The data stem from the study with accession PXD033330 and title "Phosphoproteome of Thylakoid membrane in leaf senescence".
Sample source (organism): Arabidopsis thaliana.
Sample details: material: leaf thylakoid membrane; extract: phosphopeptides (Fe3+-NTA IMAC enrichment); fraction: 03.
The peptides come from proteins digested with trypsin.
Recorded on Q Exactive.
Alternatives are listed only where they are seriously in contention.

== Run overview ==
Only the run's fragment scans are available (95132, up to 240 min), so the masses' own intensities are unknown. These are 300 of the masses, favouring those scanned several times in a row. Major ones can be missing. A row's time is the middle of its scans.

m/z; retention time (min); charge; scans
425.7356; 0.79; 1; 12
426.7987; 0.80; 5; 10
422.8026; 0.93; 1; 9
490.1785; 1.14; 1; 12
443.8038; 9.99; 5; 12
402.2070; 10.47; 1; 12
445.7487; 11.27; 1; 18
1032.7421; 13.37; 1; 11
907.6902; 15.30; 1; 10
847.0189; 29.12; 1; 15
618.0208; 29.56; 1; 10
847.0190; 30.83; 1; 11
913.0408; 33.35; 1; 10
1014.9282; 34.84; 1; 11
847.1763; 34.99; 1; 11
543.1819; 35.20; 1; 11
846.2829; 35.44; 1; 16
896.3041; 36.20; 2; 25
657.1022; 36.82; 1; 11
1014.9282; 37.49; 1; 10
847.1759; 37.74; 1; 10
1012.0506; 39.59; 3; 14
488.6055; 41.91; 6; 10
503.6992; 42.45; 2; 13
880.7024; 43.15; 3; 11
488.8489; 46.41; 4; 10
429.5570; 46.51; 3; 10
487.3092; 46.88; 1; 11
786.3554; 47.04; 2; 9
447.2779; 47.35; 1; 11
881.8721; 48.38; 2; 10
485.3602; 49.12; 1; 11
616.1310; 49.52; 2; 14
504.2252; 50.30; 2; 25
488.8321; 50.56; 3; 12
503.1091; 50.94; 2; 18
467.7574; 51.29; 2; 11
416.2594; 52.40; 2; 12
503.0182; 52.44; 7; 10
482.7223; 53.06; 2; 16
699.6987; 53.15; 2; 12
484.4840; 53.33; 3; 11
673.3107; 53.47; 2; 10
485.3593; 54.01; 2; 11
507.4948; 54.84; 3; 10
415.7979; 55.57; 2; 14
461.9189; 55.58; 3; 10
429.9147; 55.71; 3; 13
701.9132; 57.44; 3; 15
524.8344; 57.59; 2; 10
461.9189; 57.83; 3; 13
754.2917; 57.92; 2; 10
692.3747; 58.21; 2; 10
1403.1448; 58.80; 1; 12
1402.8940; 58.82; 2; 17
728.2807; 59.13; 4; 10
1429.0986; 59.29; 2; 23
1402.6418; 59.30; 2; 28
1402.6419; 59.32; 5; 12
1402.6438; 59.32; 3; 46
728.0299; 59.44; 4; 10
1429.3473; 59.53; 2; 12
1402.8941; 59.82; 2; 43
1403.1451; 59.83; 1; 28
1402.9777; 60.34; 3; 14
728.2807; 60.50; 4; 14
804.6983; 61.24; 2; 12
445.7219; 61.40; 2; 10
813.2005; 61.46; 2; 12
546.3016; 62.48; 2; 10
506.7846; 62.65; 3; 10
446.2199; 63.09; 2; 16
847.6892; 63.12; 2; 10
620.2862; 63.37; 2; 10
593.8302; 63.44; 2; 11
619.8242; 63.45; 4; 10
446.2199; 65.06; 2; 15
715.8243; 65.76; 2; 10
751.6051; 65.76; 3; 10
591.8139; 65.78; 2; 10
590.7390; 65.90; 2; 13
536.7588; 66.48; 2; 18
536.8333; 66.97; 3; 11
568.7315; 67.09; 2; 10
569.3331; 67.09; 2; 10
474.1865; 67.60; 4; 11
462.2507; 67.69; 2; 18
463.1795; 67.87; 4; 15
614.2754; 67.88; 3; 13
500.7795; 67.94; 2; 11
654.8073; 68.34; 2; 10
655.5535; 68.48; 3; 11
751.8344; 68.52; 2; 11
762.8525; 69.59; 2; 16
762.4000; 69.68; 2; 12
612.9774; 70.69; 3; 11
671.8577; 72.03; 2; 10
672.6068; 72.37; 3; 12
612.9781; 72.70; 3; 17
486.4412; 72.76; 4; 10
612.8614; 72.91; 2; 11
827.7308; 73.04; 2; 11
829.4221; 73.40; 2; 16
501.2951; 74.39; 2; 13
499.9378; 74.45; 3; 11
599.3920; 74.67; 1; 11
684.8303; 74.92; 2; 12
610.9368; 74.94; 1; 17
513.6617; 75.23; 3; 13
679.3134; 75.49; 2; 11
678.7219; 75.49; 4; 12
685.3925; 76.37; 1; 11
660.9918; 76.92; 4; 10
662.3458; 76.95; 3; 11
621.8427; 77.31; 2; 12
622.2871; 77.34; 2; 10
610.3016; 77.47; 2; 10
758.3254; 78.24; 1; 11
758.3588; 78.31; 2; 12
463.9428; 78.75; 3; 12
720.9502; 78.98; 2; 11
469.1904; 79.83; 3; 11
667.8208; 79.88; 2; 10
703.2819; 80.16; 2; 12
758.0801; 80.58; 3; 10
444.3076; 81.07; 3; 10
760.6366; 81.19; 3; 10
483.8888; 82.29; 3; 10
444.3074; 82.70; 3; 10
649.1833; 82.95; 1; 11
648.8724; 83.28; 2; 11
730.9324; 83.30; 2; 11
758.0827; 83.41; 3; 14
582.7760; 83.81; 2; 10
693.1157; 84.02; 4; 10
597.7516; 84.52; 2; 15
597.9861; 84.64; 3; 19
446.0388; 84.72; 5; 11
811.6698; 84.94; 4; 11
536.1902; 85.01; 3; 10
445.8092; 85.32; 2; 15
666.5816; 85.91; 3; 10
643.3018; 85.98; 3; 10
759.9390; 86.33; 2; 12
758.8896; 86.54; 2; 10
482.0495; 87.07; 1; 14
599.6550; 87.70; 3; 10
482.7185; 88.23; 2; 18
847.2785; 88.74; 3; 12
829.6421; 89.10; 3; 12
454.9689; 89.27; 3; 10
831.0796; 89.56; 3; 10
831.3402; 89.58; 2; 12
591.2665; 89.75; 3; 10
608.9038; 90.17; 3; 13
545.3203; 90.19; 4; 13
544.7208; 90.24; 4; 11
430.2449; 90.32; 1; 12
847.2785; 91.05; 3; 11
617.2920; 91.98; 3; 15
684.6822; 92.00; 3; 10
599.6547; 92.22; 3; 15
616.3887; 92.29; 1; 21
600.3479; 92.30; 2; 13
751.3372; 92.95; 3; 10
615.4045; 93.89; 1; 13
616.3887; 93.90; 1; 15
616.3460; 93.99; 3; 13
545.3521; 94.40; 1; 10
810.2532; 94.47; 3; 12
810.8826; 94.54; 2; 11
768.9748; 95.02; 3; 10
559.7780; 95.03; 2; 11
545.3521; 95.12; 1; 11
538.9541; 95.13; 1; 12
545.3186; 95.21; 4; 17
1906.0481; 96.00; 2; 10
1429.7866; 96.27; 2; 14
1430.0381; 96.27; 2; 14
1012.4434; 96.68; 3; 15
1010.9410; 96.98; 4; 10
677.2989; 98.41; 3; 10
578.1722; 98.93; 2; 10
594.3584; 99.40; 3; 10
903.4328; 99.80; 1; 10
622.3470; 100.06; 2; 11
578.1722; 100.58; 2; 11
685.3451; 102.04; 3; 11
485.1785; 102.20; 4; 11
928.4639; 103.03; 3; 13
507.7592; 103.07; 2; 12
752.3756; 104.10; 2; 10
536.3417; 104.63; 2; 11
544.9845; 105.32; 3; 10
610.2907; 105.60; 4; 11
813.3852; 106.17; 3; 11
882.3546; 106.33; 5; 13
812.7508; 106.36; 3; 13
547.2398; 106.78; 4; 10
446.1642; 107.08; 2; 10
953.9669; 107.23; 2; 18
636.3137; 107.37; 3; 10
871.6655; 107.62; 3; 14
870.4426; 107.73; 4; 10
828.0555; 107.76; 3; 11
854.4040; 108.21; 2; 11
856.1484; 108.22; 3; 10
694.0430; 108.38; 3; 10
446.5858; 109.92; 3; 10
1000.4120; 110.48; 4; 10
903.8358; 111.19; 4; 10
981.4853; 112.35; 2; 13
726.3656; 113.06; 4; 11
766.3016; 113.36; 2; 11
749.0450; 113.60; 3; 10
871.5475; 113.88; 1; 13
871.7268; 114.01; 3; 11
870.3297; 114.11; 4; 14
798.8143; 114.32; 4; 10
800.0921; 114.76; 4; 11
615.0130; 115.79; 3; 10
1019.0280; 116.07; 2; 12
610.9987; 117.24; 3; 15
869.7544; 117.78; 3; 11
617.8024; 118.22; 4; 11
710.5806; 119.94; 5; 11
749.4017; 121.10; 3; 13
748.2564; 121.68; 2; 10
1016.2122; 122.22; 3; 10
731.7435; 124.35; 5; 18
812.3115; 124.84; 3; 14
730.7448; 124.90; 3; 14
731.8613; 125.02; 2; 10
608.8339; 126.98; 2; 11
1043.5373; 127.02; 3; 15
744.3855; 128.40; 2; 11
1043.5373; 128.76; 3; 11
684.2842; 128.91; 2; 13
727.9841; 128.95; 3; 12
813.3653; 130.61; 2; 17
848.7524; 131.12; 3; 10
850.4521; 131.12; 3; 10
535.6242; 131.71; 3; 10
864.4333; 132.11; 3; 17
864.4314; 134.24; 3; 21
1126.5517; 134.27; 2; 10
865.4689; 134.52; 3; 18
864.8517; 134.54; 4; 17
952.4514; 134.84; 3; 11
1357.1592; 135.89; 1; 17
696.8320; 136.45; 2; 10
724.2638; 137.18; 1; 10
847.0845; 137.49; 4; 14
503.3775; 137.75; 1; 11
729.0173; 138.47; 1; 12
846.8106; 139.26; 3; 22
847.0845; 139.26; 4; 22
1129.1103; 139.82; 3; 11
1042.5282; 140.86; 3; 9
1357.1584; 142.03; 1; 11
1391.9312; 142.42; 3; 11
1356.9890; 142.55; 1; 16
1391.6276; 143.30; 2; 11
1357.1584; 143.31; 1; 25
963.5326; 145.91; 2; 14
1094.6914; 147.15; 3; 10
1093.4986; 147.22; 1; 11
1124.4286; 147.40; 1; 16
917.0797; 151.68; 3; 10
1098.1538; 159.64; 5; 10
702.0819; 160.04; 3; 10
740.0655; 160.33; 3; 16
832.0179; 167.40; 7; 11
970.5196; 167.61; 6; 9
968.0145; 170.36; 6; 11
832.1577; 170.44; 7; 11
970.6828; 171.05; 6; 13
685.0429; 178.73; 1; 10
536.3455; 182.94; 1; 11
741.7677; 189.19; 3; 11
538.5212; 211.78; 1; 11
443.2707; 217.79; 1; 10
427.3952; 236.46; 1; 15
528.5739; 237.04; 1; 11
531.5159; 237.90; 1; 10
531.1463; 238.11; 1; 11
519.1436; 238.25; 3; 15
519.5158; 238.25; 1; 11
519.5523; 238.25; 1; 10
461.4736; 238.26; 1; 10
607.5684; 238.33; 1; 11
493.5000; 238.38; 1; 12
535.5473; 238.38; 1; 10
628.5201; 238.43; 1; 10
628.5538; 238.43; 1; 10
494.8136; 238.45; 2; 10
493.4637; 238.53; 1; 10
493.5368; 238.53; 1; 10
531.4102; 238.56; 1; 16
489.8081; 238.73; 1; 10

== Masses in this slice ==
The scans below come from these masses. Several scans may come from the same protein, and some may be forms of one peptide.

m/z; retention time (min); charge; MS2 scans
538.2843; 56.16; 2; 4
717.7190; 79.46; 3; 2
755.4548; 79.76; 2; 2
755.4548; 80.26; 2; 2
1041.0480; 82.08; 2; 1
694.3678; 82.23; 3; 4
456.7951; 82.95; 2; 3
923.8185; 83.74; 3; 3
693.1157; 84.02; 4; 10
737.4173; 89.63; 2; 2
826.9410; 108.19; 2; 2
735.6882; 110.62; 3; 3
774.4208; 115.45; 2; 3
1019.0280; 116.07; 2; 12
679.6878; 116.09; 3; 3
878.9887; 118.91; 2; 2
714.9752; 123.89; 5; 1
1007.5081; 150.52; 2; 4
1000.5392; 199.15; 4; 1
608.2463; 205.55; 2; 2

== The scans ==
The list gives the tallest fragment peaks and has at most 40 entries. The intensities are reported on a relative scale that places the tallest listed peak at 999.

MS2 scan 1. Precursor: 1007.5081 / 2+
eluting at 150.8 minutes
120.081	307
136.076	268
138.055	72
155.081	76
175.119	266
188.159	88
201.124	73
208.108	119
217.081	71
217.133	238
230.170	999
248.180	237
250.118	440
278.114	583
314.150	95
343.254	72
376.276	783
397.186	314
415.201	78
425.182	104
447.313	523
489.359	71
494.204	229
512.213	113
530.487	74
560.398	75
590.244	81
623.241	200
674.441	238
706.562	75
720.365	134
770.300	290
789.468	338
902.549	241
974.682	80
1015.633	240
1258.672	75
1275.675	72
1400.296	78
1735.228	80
Suggested sequence: [Acetyl]-SSPFS[Phospho]EEILIDNLAK[TMT6plex]
Confidence: medium, 70%
Competing matches: [Acetyl]-SS[Phospho]PFSEEILIDNLAK[TMT6plex] (very low, 20%); [Acetyl]-S[Phospho]SPFSEEILIDNLAK[TMT6plex] (very low, 5%)
The doubt is over which residue is modified.
Protein: hypothetical protein (AT9943_LOCUS23112, A0A7G2FPU1)
Peak labels (best match): 230.170 whole tag, 376.276 y1, 447.313 y2, 789.468 y5, 120.081 imm(F), 902.549 y6, 1015.633 y7, 674.441 y4, 560.398 y3, 217.081 b2

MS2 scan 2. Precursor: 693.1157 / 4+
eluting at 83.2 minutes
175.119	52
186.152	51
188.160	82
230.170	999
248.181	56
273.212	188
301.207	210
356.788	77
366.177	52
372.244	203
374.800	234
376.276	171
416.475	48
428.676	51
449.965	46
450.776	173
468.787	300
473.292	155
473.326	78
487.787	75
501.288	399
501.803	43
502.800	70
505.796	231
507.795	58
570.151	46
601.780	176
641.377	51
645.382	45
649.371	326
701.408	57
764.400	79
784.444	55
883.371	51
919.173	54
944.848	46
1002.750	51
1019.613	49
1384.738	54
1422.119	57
Suggested sequence: [TMT6plex]-AAEIST[Phospho]PERTDAPK[TMT6plex]DESGK[TMT6plex]
Confidence: fairly high, 85%
Competing matches: [TMT6plex]-AAEISTPERT[Phospho]DAPK[TMT6plex]DESGK[TMT6plex] (very low, 10%)
The doubt is over which residue is modified.
Protein: Sister chromatid cohesion protein PDS5 homolog C (PDS5C, Q8GUP3)
Peak labels (best match): 230.170 whole tag, 501.288 b3, 649.371 y4, 301.207 b1, 372.244 b2, 273.212 a1, 376.276 y1, 473.292 a3, 764.400 y5, 701.408 b5, 784.444 b6-H3PO4, 645.382 y8++

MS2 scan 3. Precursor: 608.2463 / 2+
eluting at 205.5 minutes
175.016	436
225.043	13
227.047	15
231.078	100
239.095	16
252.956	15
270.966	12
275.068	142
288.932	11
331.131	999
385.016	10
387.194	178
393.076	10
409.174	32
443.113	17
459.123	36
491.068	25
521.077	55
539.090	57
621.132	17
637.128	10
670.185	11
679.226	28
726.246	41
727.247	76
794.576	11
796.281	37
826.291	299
Suggested sequence: no peptide assigned

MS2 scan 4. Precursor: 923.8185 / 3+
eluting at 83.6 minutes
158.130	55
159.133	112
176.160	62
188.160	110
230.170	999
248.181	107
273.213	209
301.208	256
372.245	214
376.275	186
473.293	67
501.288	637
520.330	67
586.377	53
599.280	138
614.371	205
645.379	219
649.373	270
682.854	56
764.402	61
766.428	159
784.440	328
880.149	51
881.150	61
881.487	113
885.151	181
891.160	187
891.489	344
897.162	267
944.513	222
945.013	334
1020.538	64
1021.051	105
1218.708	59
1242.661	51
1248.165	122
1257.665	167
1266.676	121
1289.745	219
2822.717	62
The same neutral mass as scan 2, at another charge and at about the same time. Shared peaks include scan 2's b1, b2, b3, y1, y4, y5 and y8++.
Suggested sequence: [TMT6plex]-AAEIST[Phospho]PERTDAPK[TMT6plex]DESGK[TMT6plex]
Confidence: fairly high, 85%
Competing matches: [TMT6plex]-AAEIS[Phospho]TPERTDAPK[TMT6plex]DESGK[TMT6plex] (very low, 15%)
The doubt is over which residue is modified.
Protein: Sister chromatid cohesion protein PDS5 homolog C (PDS5C, Q8GUP3)
Peak labels (best match): 230.170 whole tag, 501.288 b3, 891.489 precursor-H3PO4+++ iso1, 945.013 y13++ iso1, 784.440 b6-H3PO4, 649.373 y4, 301.208 b1, 944.513 y13++, 645.379 y8++, 1289.745 y8, 372.245 b2, 273.213 a1, 614.371 b4, 891.160 precursor-H3PO4+++, 376.275 y1, 599.280 internal PERTD, 881.487 b7-H3PO4, 520.330 y3, 473.293 a3, 764.402 y5, 1218.708 y7, 586.377 a4

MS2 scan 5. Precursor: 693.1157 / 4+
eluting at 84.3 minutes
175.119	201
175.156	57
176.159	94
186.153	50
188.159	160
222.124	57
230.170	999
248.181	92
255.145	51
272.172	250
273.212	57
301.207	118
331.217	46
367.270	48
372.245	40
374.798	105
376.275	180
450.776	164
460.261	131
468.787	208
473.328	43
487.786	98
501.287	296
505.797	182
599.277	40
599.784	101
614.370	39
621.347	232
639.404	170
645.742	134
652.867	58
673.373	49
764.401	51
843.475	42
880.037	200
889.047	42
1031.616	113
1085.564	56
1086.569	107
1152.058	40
Same precursor as scan 2. The peaks in common include that scan's b1, b2, b3, y1 and y5.
Suggested sequence: [TMT6plex]-AAEIST[Phospho]PERTDAPK[TMT6plex]DESGK[TMT6plex]
Confidence: low, 60%
Competing matches: [TMT6plex]-AAEIS[Phospho]TPERTDAPK[TMT6plex]DESGK[TMT6plex] (very low, 20%); [TMT6plex]-AAEISTPERT[Phospho]DAPK[TMT6plex]DESGK[TMT6plex] (very low, 10%)
The doubt is over which residue is modified.
Protein: Sister chromatid cohesion protein PDS5 homolog C (PDS5C, Q8GUP3)
Peak labels (best match): 230.170 whole tag, 501.287 b3, 376.275 y1, 301.207 b1, 273.212 a1, 764.401 y5, 372.245 b2, 614.370 b4

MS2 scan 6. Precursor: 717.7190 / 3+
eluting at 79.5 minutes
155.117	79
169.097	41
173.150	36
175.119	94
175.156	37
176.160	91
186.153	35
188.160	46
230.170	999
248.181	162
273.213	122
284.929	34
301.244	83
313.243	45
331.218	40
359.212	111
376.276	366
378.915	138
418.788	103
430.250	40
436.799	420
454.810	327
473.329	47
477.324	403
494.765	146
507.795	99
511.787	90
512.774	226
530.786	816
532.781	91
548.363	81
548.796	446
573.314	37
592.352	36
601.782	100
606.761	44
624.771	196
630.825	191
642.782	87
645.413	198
Suggested sequence: [TMT6plex]-EANK[TMT6plex]EDDVEADTK[TMT6plex]
Confidence: high, 99%
Protein: DEK domain-containing chromatin-associated protein 4 (DEK4, F4K4Y5)
Peak labels: 230.170 whole tag, 477.324 y2, 376.276 y1, 630.825 b7++, 494.765 y7-H2O++, 359.212 b1, 430.250 b2, 331.218 a1, 573.314 b6++, 592.352 y3

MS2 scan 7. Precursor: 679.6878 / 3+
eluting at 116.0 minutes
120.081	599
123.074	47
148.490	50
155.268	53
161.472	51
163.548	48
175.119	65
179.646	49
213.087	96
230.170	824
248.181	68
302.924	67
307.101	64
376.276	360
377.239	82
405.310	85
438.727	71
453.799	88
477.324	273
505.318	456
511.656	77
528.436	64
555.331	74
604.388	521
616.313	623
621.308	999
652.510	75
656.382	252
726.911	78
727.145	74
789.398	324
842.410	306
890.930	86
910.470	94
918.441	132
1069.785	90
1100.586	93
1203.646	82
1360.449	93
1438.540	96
Suggested sequence: [TMT6plex]-FEDPAEGEDTLVEK[TMT6plex]
Confidence: high, 99%
Protein: V-type proton ATPase catalytic subunit A (VHA-A, O23654)
Peak labels: 621.308 b3, 230.170 whole tag, 616.313 y9-NH3++, 120.081 imm(F), 604.388 y3, 505.318 y2, 376.276 y1, 789.398 b5, 918.441 b6, 213.087 internal DP, 377.239 b1

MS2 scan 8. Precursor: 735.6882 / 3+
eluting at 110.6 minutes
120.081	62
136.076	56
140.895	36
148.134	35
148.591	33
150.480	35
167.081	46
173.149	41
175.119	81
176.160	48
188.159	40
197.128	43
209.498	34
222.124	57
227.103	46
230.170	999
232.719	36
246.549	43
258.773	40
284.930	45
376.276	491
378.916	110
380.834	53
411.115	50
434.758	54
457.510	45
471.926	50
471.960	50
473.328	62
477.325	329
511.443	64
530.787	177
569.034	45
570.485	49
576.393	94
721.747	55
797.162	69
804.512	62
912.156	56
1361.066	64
Suggested sequence: no peptide assigned

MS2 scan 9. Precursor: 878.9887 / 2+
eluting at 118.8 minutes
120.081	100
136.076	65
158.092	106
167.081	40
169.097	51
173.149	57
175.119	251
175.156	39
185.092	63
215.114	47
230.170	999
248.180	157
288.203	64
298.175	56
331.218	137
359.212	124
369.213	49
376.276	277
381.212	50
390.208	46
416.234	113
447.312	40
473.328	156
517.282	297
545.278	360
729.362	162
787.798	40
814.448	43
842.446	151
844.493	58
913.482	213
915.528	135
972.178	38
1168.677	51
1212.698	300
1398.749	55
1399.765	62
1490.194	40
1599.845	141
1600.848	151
Suggested sequence: [TMT6plex]-EGEPSIAPSLTLTGR
Confidence: high, 99%
Protein: Photosystem I reaction center subunit XI, chloroplastic (PSAL, Q9SUI4)
Peak labels: 230.170 whole tag, 545.278 b3, 1212.698 y12, 517.282 a3, 175.119 y1, 913.482 b7, 729.362 b5, 842.446 b6, 331.218 a1, 915.528 y9, 359.212 b1, 416.234 b2, 158.092 y1-NH3, 185.092 internal PS, 844.493 y8, 298.175 internal PSI, 1398.749 y14, 169.097 internal AP, 369.213 internal PSIA, 215.114 y2-NH3, 814.448 a6, 167.081 internal PS-H2O

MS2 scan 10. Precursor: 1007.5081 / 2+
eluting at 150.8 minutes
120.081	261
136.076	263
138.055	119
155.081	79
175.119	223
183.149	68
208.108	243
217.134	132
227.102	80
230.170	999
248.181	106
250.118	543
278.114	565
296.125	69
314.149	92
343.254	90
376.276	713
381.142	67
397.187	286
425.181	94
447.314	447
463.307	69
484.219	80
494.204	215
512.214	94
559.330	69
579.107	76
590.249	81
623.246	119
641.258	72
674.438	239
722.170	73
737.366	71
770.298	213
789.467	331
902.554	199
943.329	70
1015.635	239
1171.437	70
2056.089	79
Suggested sequence: [Acetyl]-SS[Phospho]PFSEEILIDNLAK[TMT6plex]
Confidence: medium, 75%
Competing matches: [Acetyl]-S[Phospho]SPFSEEILIDNLAK[TMT6plex] (very low, 15%); [Acetyl]-SSPFS[Phospho]EEILIDNLAK[TMT6plex] (very low, 10%)
The doubt is over which residue is modified.
Protein: hypothetical protein (AT9943_LOCUS23112, A0A7G2FPU1)
Peak labels (best match): 230.170 whole tag, 376.276 y1, 447.314 y2, 789.467 y5, 120.081 imm(F), 1015.635 y7, 674.438 y4, 902.554 y6, 590.249 internal PFSEE, 296.125 b3-H3PO4

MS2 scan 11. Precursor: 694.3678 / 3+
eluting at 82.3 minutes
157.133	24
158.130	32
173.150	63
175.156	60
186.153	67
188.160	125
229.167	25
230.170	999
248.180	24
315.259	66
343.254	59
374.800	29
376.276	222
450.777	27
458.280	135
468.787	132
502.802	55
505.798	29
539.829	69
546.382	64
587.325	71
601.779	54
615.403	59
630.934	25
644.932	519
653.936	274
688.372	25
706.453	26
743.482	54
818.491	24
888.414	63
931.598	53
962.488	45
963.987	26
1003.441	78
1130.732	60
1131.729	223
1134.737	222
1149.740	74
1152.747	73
Suggested sequence: [TMT6plex]-IDEEGDDSEEK[TMT6plex]K[TMT6plex]
Confidence: high, 99%
Protein: Tetratricopeptide repeat (TPR)-like superfamily protein (AN1_LOCUS14143, A0A654FC97)
Peak labels: 230.170 whole tag, 376.276 y1, 458.280 b2, 1003.441 b7, 587.325 b3, 539.829 y5++, 315.259 a1, 888.414 b6, 343.254 b1

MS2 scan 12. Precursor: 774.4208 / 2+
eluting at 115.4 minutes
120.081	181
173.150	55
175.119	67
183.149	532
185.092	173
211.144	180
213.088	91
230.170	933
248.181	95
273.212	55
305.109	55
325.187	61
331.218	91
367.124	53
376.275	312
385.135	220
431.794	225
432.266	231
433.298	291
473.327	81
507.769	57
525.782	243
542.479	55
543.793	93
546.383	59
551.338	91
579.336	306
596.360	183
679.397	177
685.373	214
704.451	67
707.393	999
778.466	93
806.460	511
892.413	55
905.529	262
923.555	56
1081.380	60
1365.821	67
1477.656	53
Suggested sequence: [TMT6plex]-TTFQVVQPINGD
Confidence: high, 99%
Protein: Photosystem I reaction center subunit XI, chloroplastic (PSAL, Q9SUI4)
Peak labels: 707.393 b4, 230.170 whole tag, 806.460 b5, 579.336 b3, 905.529 b6, 432.266 b2, 120.081 imm(F), 679.397 a4, 778.466 a5, 331.218 b1, 551.338 a3, 325.187 internal VQP, 305.109 y3

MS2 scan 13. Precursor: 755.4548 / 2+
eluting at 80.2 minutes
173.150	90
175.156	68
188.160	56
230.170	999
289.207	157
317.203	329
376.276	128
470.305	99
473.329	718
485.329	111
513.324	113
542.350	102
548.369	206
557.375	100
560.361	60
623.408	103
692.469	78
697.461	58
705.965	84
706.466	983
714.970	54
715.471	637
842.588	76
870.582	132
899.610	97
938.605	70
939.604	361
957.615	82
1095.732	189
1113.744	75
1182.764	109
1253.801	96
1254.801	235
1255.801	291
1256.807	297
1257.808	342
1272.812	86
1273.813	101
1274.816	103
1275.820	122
Suggested sequence: [TMT6plex]-SPVK[TMT6plex]S[Phospho]PK[TMT6plex]
Confidence: fairly high, 90%
Protein: Probable histone H2A.7 (At5g59870, Q9FJE8)
Peak labels: 230.170 whole tag, 706.466 precursor-H3PO4++, 473.329 y2, 939.604 b5-H3PO4, 317.203 b1, 548.369 y6-H3PO4++, 1095.732 y6-H3PO4, 289.207 a1, 870.582 b4, 376.276 y1, 513.324 b3, 485.329 a3, 542.350 y3-H3PO4, 470.305 b5-H3PO4++, 899.610 y4-H3PO4, 842.588 a4

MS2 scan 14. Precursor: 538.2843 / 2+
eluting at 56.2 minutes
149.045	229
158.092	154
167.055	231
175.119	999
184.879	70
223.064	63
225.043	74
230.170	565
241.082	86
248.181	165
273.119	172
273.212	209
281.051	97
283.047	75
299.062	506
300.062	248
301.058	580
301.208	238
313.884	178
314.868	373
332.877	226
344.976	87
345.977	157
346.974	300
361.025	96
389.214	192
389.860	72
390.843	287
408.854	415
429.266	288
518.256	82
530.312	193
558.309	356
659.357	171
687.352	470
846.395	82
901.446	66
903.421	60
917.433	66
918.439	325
Suggested sequence: [TMT6plex]-AQEEVDR
Confidence: high, 98%
Protein: Carotene epsilon-monooxygenase, chloroplastic (CYP97C1, Q6TBX7)
Peak labels: 175.119 y1, 230.170 whole tag, 687.352 b4, 558.309 b3, 429.266 b2, 301.208 b1, 273.212 a1, 530.312 a3, 389.214 y3, 273.119 y2-NH3, 659.357 a4, 158.092 y1-NH3, 518.256 y4, 901.446 b6

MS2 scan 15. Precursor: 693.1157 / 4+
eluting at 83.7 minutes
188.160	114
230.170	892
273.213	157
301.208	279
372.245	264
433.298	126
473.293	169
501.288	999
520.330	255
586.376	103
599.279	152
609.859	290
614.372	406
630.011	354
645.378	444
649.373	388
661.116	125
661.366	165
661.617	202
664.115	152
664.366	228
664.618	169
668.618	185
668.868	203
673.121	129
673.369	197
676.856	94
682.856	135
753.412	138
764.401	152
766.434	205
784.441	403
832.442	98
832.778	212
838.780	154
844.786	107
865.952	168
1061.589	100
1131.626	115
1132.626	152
The same precursor as scan 2. Shared peaks include scan 2's b1, b2, b3, y4, y5 and y8++.
Suggested sequence: [TMT6plex]-AAEIST[Phospho]PERTDAPK[TMT6plex]DESGK[TMT6plex]
Confidence: fairly high, 85%
Competing matches: [TMT6plex]-AAEIS[Phospho]TPERTDAPK[TMT6plex]DESGK[TMT6plex] (very low, 15%)
The doubt is over which residue is modified.
Protein: Sister chromatid cohesion protein PDS5 homolog C (PDS5C, Q8GUP3)
Peak labels (best match): 501.288 b3, 230.170 whole tag, 645.378 y8++, 614.372 b4, 784.441 b6-H3PO4, 649.373 y4, 630.011 y13+++, 609.859 y7++, 301.208 b1, 372.245 b2, 520.330 y3, 668.868 precursor-H3PO4++++ iso1, 668.618 precursor-H3PO4++++, 473.293 a3, 273.213 a1, 599.279 internal PERTD, 764.401 y5, 753.412 y10++, 433.298 y2, 586.376 a4

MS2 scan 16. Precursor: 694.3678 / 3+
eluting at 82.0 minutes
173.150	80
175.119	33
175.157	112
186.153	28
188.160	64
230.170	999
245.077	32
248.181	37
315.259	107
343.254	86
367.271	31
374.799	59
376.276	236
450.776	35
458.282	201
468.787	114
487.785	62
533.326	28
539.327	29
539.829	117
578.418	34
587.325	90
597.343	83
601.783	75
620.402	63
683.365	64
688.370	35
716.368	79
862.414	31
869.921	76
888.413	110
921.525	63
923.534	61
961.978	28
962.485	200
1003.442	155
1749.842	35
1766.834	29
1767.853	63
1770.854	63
Same precursor as scan 11 and at about the same time. Shared peaks include that scan's b1, b2, b3, b6, b7, y1 and y5++.
Suggested sequence: [TMT6plex]-IDEEGDDSEEK[TMT6plex]K[TMT6plex]
Confidence: high, 99%
Protein: Tetratricopeptide repeat (TPR)-like superfamily protein (AN1_LOCUS14143, A0A654FC97)
Peak labels: 230.170 whole tag, 376.276 y1, 458.282 b2, 1003.442 b7, 539.829 y5++, 888.413 b6, 315.259 a1, 587.325 b3, 343.254 b1, 597.343 y6++, 716.368 b4, 869.921 y11++, 683.365 y8++, 688.370 precursor-H2O+++, 367.271 y2++

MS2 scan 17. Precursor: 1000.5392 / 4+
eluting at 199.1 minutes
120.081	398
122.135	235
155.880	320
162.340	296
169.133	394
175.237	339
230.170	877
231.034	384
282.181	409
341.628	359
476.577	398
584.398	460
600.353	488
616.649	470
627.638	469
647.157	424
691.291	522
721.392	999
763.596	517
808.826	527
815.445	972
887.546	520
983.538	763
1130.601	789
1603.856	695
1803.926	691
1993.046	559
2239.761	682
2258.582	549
Suggested sequence: [TMT6plex]-EGAITGGPAFIEAVGENILDATVSENLPVLATDEK[TMT6plex]
Confidence: low, 60%
Protein: UPF0603 protein At1g54780, chloroplastic (At1g54780, Q9ZVL6), if the peptide is right
Peak labels: 721.392 y4, 815.445 b7, 230.170 whole tag, 1130.601 b10, 983.538 b9, 600.353 b4, 120.081 imm(F)

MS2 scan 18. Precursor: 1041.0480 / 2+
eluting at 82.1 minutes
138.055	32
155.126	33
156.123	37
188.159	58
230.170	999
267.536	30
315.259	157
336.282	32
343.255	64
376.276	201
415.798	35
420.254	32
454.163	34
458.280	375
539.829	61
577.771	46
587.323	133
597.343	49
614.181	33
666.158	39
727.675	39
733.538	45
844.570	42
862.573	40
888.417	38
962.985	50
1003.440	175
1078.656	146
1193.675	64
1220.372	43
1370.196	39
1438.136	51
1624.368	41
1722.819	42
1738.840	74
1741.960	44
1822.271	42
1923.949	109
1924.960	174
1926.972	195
Same neutral mass as scan 11, at another charge and at about the same time. The peaks in common include scan 11's b1, b2, b3, b6, b7 and y1.
Suggested sequence: [TMT6plex]-IDEEGDDSEEK[TMT6plex]K[TMT6plex]
Confidence: high, 99%
Protein: Tetratricopeptide repeat (TPR)-like superfamily protein (AN1_LOCUS14143, A0A654FC97)
Peak labels: 230.170 whole tag, 458.280 b2, 376.276 y1, 1003.440 b7, 315.259 a1, 1078.656 y5, 587.323 b3, 1738.840 y11, 1193.675 y6, 343.255 b1, 597.343 y6++, 733.538 y2, 844.570 y3-H2O, 862.573 y3, 888.417 b6

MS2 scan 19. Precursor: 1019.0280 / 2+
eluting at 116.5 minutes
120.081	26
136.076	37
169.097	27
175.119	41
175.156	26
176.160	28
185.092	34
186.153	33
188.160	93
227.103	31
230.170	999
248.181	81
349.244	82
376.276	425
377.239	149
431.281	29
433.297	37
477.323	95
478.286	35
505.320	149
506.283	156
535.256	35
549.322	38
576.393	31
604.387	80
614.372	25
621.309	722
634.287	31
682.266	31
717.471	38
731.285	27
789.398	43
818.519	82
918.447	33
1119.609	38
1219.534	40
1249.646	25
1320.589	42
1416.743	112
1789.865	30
The same neutral mass as scan 7, in a different charge state. The peaks in common include scan 7's b1, b3, b5, b6, y1, y2 and y3.
Suggested sequence: [TMT6plex]-FEDPAEGEDTLVEK[TMT6plex]
Confidence: high, 99%
Protein: V-type proton ATPase catalytic subunit A (VHA-A, O23654)
Peak labels: 230.170 whole tag, 621.309 b3, 376.276 y1, 506.283 b2, 505.320 y2, 377.239 b1, 1416.743 y11, 349.244 a1, 818.519 y5, 604.387 y3, 789.398 b5, 1320.589 b10, 1219.534 b9, 1119.609 y8, 717.471 y4, 478.286 a2, 918.447 b6, 169.097 internal PA, 120.081 imm(F)

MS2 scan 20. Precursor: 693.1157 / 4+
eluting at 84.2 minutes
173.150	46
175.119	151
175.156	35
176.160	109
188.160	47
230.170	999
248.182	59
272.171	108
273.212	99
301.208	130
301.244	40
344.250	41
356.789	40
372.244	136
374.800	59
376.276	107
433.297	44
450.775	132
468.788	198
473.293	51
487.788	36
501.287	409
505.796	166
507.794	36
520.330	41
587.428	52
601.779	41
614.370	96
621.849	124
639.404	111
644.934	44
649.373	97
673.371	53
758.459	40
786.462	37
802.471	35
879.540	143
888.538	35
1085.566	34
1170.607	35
The same precursor as scan 2. Recurring here: scan 2's b1, b2, b3, y1 and y4.
Suggested sequence: [TMT6plex]-AAEIST[Phospho]PERTDAPK[TMT6plex]DESGK[TMT6plex]
Confidence: low, 60%
Competing matches: [TMT6plex]-AAEIS[Phospho]TPERTDAPK[TMT6plex]DESGK[TMT6plex] (very low, 15%); [TMT6plex]-AAEISTPERT[Phospho]DAPK[TMT6plex]DESGK[TMT6plex] (very low, 15%)
The doubt is over which residue is modified.
Protein: Sister chromatid cohesion protein PDS5 homolog C (PDS5C, Q8GUP3)
Peak labels (best match): 230.170 whole tag, 501.287 b3, 372.244 b2, 301.208 b1, 376.276 y1, 273.212 a1, 649.373 y4, 614.370 b4, 473.293 a3, 433.297 y2, 344.250 a2, 520.330 y3

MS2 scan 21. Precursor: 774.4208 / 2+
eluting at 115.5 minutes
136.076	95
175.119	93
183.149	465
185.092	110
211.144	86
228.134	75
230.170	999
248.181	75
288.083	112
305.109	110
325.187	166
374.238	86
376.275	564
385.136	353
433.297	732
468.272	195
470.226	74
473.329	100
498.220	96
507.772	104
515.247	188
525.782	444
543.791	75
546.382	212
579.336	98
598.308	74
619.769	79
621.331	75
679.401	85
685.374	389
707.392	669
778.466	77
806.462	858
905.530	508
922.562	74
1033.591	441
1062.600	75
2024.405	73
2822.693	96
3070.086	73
The same precursor as scan 12 and at about the same time. Shared peaks include that scan's b3, b4, b5, b6 and y3.
Suggested sequence: [TMT6plex]-TTFQVVQPINGD
Confidence: high, 99%
Protein: Photosystem I reaction center subunit XI, chloroplastic (PSAL, Q9SUI4)
Peak labels: 230.170 whole tag, 806.462 b5, 707.392 b4, 905.530 b6, 1033.591 b7, 515.247 y5, 325.187 internal VQP, 288.083 y3-NH3, 305.109 y3, 579.336 b3, 498.220 y5-NH3, 679.401 a4, 778.466 a5

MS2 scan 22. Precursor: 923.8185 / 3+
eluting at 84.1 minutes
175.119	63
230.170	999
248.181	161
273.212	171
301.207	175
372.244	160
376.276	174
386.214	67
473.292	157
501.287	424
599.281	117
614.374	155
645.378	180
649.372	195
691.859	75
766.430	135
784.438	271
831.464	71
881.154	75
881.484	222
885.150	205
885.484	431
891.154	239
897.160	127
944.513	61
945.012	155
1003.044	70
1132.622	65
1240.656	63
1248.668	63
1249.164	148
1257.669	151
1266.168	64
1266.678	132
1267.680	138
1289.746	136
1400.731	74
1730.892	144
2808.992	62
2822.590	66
The same precursor as scan 4. Recurring here: that scan's b2, b3, b4, y1, y4, y8, y8++ and y13++.
Suggested sequence: [TMT6plex]-AAEIST[Phospho]PERTDAPK[TMT6plex]DESGK[TMT6plex]
Confidence: medium, 80%
Competing matches: [TMT6plex]-AAEIS[Phospho]TPERTDAPK[TMT6plex]DESGK[TMT6plex] (very low, 20%)
The doubt is over which residue is modified.
Protein: Sister chromatid cohesion protein PDS5 homolog C (PDS5C, Q8GUP3)
Peak labels (best match): 230.170 whole tag, 501.287 b3, 784.438 b6-H3PO4, 891.154 precursor-H3PO4+++, 649.372 y4, 645.378 y8++, 301.207 b1, 376.276 y1, 273.212 a1, 372.244 b2, 473.292 a3, 614.374 b4, 1267.680 b10-H3PO4, 1289.746 y8, 599.281 internal PERTD, 691.859 b11-H3PO4++, 831.464 y11++, 944.513 y13++

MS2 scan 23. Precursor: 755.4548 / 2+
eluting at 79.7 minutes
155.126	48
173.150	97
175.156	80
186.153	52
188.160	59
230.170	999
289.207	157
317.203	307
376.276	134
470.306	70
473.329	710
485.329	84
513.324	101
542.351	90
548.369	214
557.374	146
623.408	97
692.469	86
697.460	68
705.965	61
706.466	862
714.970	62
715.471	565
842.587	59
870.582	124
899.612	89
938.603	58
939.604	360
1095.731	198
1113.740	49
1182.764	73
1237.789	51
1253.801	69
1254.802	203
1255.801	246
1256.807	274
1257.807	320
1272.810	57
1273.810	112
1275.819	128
Same precursor as scan 13. The peaks in common include that scan's b1, b3, b4, y1 and y2.
Suggested sequence: [TMT6plex]-SPVK[TMT6plex]S[Phospho]PK[TMT6plex]
Confidence: fairly high, 90%
Protein: Probable histone H2A.7 (At5g59870, Q9FJE8)
Peak labels: 230.170 whole tag, 706.466 precursor-H3PO4++, 473.329 y2, 939.604 b5-H3PO4, 317.203 b1, 548.369 y6-H3PO4++, 1095.731 y6-H3PO4, 289.207 a1, 376.276 y1, 870.582 b4, 513.324 b3, 542.351 y3-H3PO4, 899.612 y4-H3PO4, 485.329 a3, 470.306 b5-H3PO4++, 842.587 a4

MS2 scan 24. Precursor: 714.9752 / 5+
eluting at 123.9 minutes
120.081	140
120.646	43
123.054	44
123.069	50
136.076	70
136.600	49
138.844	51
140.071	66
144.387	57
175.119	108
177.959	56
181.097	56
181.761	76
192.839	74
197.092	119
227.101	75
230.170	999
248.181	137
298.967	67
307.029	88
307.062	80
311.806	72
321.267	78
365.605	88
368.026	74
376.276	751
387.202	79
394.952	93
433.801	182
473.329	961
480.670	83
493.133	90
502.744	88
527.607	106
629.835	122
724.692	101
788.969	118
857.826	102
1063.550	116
Suggested sequence: no peptide assigned

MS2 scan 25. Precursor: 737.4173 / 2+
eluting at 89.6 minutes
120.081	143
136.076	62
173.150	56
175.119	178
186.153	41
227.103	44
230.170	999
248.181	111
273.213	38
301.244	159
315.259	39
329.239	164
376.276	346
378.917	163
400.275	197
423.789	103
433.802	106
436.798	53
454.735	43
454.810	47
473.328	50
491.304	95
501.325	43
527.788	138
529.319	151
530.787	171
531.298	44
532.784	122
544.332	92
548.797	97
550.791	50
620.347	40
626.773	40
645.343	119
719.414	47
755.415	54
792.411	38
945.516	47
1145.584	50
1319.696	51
Suggested sequence: [TMT6plex]-VAEPEVEDK[TMT6plex]
Confidence: high, 99%
Protein: DEK domain-containing chromatin-associated protein 4 (DEK4, F4K4Y5)
Peak labels: 230.170 whole tag, 376.276 y1, 400.275 b2, 329.239 b1, 301.244 a1, 529.319 b3, 491.304 y2, 755.415 b5, 1145.584 y8, 719.414 y4, 945.516 y6, 501.325 a3, 620.347 y3

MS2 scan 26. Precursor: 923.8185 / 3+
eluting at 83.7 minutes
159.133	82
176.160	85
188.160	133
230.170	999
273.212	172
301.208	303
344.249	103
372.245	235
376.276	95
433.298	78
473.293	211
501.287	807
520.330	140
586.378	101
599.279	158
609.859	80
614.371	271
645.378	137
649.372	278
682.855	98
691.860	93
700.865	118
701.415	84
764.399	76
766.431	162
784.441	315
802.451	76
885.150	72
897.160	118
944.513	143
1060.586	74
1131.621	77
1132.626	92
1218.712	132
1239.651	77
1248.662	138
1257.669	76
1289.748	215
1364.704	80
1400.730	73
Same precursor as scan 4 and at about the same time. The peaks in common include that scan's y1, y3, y4, y5, y7, y8, y8++ and y13++.
Suggested sequence: [TMT6plex]-AAEIST[Phospho]PERTDAPK[TMT6plex]DESGK[TMT6plex]
Confidence: fairly high, 90%
Competing matches: [TMT6plex]-AAEISTPERT[Phospho]DAPK[TMT6plex]DESGK[TMT6plex] (very low, 5%)
The doubt is over which residue is modified.
Protein: Sister chromatid cohesion protein PDS5 homolog C (PDS5C, Q8GUP3)
Peak labels (best match): 230.170 whole tag, 501.287 b3, 784.441 b6-H3PO4, 301.208 b1, 649.372 y4, 614.371 b4, 372.245 b2, 1289.748 y8, 473.293 a3, 273.212 a1, 599.279 internal PERTD, 944.513 y13++, 520.330 y3, 645.378 y8++, 1218.712 y7, 344.249 a2, 586.378 a4, 376.276 y1, 691.860 b11-H3PO4++, 609.859 y7++, 433.298 y2, 764.399 y5

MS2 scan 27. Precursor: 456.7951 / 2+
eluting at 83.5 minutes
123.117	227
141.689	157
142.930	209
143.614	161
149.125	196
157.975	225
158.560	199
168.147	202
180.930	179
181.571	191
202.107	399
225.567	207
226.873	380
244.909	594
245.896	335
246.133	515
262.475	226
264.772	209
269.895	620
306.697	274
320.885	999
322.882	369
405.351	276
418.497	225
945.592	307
Suggested sequence: not identified

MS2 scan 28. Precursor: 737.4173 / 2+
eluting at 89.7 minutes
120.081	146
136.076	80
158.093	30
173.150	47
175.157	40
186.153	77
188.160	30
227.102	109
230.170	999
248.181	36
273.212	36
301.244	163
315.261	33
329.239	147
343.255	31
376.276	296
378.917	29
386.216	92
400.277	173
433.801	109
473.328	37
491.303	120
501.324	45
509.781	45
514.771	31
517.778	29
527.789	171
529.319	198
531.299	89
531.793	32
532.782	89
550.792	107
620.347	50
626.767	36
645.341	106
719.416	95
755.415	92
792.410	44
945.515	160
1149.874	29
Same precursor as scan 25 and at about the same time. Recurring here: that scan's b2, b3, b5, y1, y2, y3, y4 and y6.
Suggested sequence: [TMT6plex]-VAEPEVEDK[TMT6plex]
Confidence: high, 99%
Protein: DEK domain-containing chromatin-associated protein 4 (DEK4, F4K4Y5)
Peak labels: 230.170 whole tag, 376.276 y1, 529.319 b3, 400.277 b2, 301.244 a1, 945.515 y6, 329.239 b1, 491.303 y2, 719.416 y4, 755.415 b5, 620.347 y3, 501.324 a3

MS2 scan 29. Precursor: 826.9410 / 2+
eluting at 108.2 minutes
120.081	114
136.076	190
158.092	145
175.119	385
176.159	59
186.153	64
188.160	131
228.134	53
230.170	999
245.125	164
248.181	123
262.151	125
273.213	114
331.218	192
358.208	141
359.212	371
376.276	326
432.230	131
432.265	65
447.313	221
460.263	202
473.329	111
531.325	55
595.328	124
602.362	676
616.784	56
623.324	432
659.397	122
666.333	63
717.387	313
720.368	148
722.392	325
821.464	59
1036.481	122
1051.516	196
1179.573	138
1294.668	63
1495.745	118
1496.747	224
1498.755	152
Suggested sequence: [TMT6plex]-ETYVVDDAGVLSR
Confidence: high, 99%
Protein: UPF0603 protein At1g54780, chloroplastic (At1g54780, Q9ZVL6)
Peak labels: 230.170 whole tag, 602.362 y6, 623.324 b3, 175.119 y1, 359.212 b1, 722.392 b4, 717.387 y7, 460.263 b2, 1051.516 b7, 331.218 a1, 136.076 imm(Y), 245.125 y2-NH3, 158.092 y1-NH3, 358.208 y3-NH3, 1179.573 b9, 262.151 y2, 595.328 a3, 432.265 a2, 1294.668 y12, 821.464 b5, 531.325 y5, 228.134 internal AGV

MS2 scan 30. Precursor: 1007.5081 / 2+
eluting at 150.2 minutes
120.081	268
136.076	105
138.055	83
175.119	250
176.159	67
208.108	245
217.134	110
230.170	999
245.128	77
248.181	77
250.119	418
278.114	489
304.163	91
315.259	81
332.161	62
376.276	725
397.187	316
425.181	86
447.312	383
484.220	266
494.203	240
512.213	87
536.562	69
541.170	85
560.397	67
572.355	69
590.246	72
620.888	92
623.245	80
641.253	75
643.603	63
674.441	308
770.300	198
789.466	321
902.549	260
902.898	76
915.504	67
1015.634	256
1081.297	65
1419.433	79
Suggested sequence: [Acetyl]-SS[Phospho]PFSEEILIDNLAK[TMT6plex]
Confidence: medium, 75%
Competing matches: [Acetyl]-S[Phospho]SPFSEEILIDNLAK[TMT6plex] (very low, 20%)
The doubt is over which residue is modified.
Protein: hypothetical protein (AT9943_LOCUS23112, A0A7G2FPU1)
Peak labels (best match): 230.170 whole tag, 376.276 y1, 447.312 y2, 789.466 y5, 674.441 y4, 120.081 imm(F), 902.549 y6, 1015.634 y7, 541.170 b4, 590.246 internal PFSEE, 560.397 y3, 332.161 internal PFS

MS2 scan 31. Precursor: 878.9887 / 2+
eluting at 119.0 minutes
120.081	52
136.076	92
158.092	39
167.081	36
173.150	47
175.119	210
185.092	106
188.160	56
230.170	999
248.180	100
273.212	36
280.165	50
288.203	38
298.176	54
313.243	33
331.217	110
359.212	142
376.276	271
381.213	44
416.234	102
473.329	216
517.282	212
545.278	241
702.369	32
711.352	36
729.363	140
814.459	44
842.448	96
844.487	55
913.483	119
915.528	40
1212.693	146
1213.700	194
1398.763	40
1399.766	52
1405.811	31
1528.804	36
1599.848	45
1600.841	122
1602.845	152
Same precursor as scan 9 and at about the same time. Recurring here: scan 9's b5, b6, b7, y1, y8, y9, y12 and y14.
Suggested sequence: [TMT6plex]-EGEPSIAPSLTLTGR
Confidence: high, 99%
Protein: Photosystem I reaction center subunit XI, chloroplastic (PSAL, Q9SUI4)
Peak labels: 230.170 whole tag, 545.278 b3, 517.282 a3, 175.119 y1, 1213.700 y12 iso1, 1212.693 y12, 359.212 b1, 729.363 b5, 913.483 b7, 331.217 a1, 416.234 b2, 842.448 b6, 844.487 y8, 298.176 internal PSI, 1399.766 y14 iso1, 280.165 internal PSI-H2O, 1398.763 y14, 915.528 y9, 158.092 y1-NH3, 711.352 b5-H2O

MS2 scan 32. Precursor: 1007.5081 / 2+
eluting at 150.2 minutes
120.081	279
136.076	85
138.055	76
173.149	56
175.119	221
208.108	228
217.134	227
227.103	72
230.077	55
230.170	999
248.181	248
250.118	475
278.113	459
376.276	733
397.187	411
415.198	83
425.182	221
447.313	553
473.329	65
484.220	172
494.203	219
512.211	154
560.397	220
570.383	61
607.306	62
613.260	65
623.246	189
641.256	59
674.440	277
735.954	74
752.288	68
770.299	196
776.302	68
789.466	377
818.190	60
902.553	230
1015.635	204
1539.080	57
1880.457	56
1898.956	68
Suggested sequence: [Acetyl]-SS[Phospho]PFSEEILIDNLAK[TMT6plex]
Confidence: low, 60%
Competing matches: [Acetyl]-S[Phospho]SPFSEEILIDNLAK[TMT6plex] (very low, 20%); [Acetyl]-SSPFS[Phospho]EEILIDNLAK[TMT6plex] (very low, 15%)
The doubt is over which residue is modified.
Protein: hypothetical protein (AT9943_LOCUS23112, A0A7G2FPU1)
Peak labels (best match): 230.170 whole tag, 376.276 y1, 447.313 y2, 789.466 y5, 120.081 imm(F), 674.440 y4, 902.553 y6, 560.397 y3, 1015.635 y7

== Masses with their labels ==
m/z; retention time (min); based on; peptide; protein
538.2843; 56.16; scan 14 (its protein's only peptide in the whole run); [TMT6plex]-AQEEVDR; CYP97C1 (rests on one peptide)
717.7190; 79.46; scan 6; [TMT6plex]-EANK[TMT6plex]EDDVEADTK[TMT6plex]; DEK4
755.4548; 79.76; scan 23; [TMT6plex]-SPVK[TMT6plex]S[Phospho]PK[TMT6plex]; At5g59870
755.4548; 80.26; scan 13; [TMT6plex]-SPVK[TMT6plex]S[Phospho]PK[TMT6plex]; At5g59870
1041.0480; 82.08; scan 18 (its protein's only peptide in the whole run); [TMT6plex]-IDEEGDDSEEK[TMT6plex]K[TMT6plex]; Tetratricopeptide repeat (TPR)-like superfamily protein (A0A654FC97) (rests on one peptide)
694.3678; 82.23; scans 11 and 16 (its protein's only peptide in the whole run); [TMT6plex]-IDEEGDDSEEK[TMT6plex]K[TMT6plex]; Tetratricopeptide repeat (TPR)-like superfamily protein (A0A654FC97) (rests on one peptide)
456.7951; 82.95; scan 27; unknown; -
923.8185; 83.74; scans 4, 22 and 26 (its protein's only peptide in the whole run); [TMT6plex]-AAEIST[Phospho]PERTDAPK[TMT6plex]DESGK[TMT6plex] (site uncertain); PDS5C (rests on one peptide)
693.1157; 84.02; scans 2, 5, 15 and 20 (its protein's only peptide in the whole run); [TMT6plex]-AAEIST[Phospho]PERTDAPK[TMT6plex]DESGK[TMT6plex] (site uncertain); PDS5C (rests on one peptide)
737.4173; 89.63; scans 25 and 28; [TMT6plex]-VAEPEVEDK[TMT6plex]; DEK4
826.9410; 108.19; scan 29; [TMT6plex]-ETYVVDDAGVLSR; At1g54780
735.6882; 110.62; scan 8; unknown; -
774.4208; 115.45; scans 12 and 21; [TMT6plex]-TTFQVVQPINGD; PSAL
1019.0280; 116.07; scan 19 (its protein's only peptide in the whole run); [TMT6plex]-FEDPAEGEDTLVEK[TMT6plex]; VHA-A (rests on one peptide)
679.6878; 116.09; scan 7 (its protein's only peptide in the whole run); [TMT6plex]-FEDPAEGEDTLVEK[TMT6plex]; VHA-A (rests on one peptide)
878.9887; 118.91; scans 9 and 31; [TMT6plex]-EGEPSIAPSLTLTGR; PSAL
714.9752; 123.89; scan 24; unknown; -
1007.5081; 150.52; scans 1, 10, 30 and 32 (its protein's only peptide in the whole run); [Acetyl]-SS[Phospho]PFSEEILIDNLAK[TMT6plex] (site uncertain); hypothetical protein (A0A7G2FPU1) (rests on one peptide)
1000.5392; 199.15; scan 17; [TMT6plex]-EGAITGGPAFIEAVGENILDATVSENLPVLATDEK[TMT6plex] (uncertain); At1g54780, if the peptide is right
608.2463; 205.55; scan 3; unknown; -

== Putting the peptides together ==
- Scans 6, 25 and 28: 2 peptides of DEK domain-containing chromatin-associated protein 4 (DEK4, F4K4Y5). These scans cover residues 217-238 of its 778 residues.
- Scans 9, 12, 21 and 31: 2 peptides of Photosystem I reaction center subunit XI, chloroplastic (PSAL, Q9SUI4). These scans cover residues 57-68 and 160-174 of its 219 residues.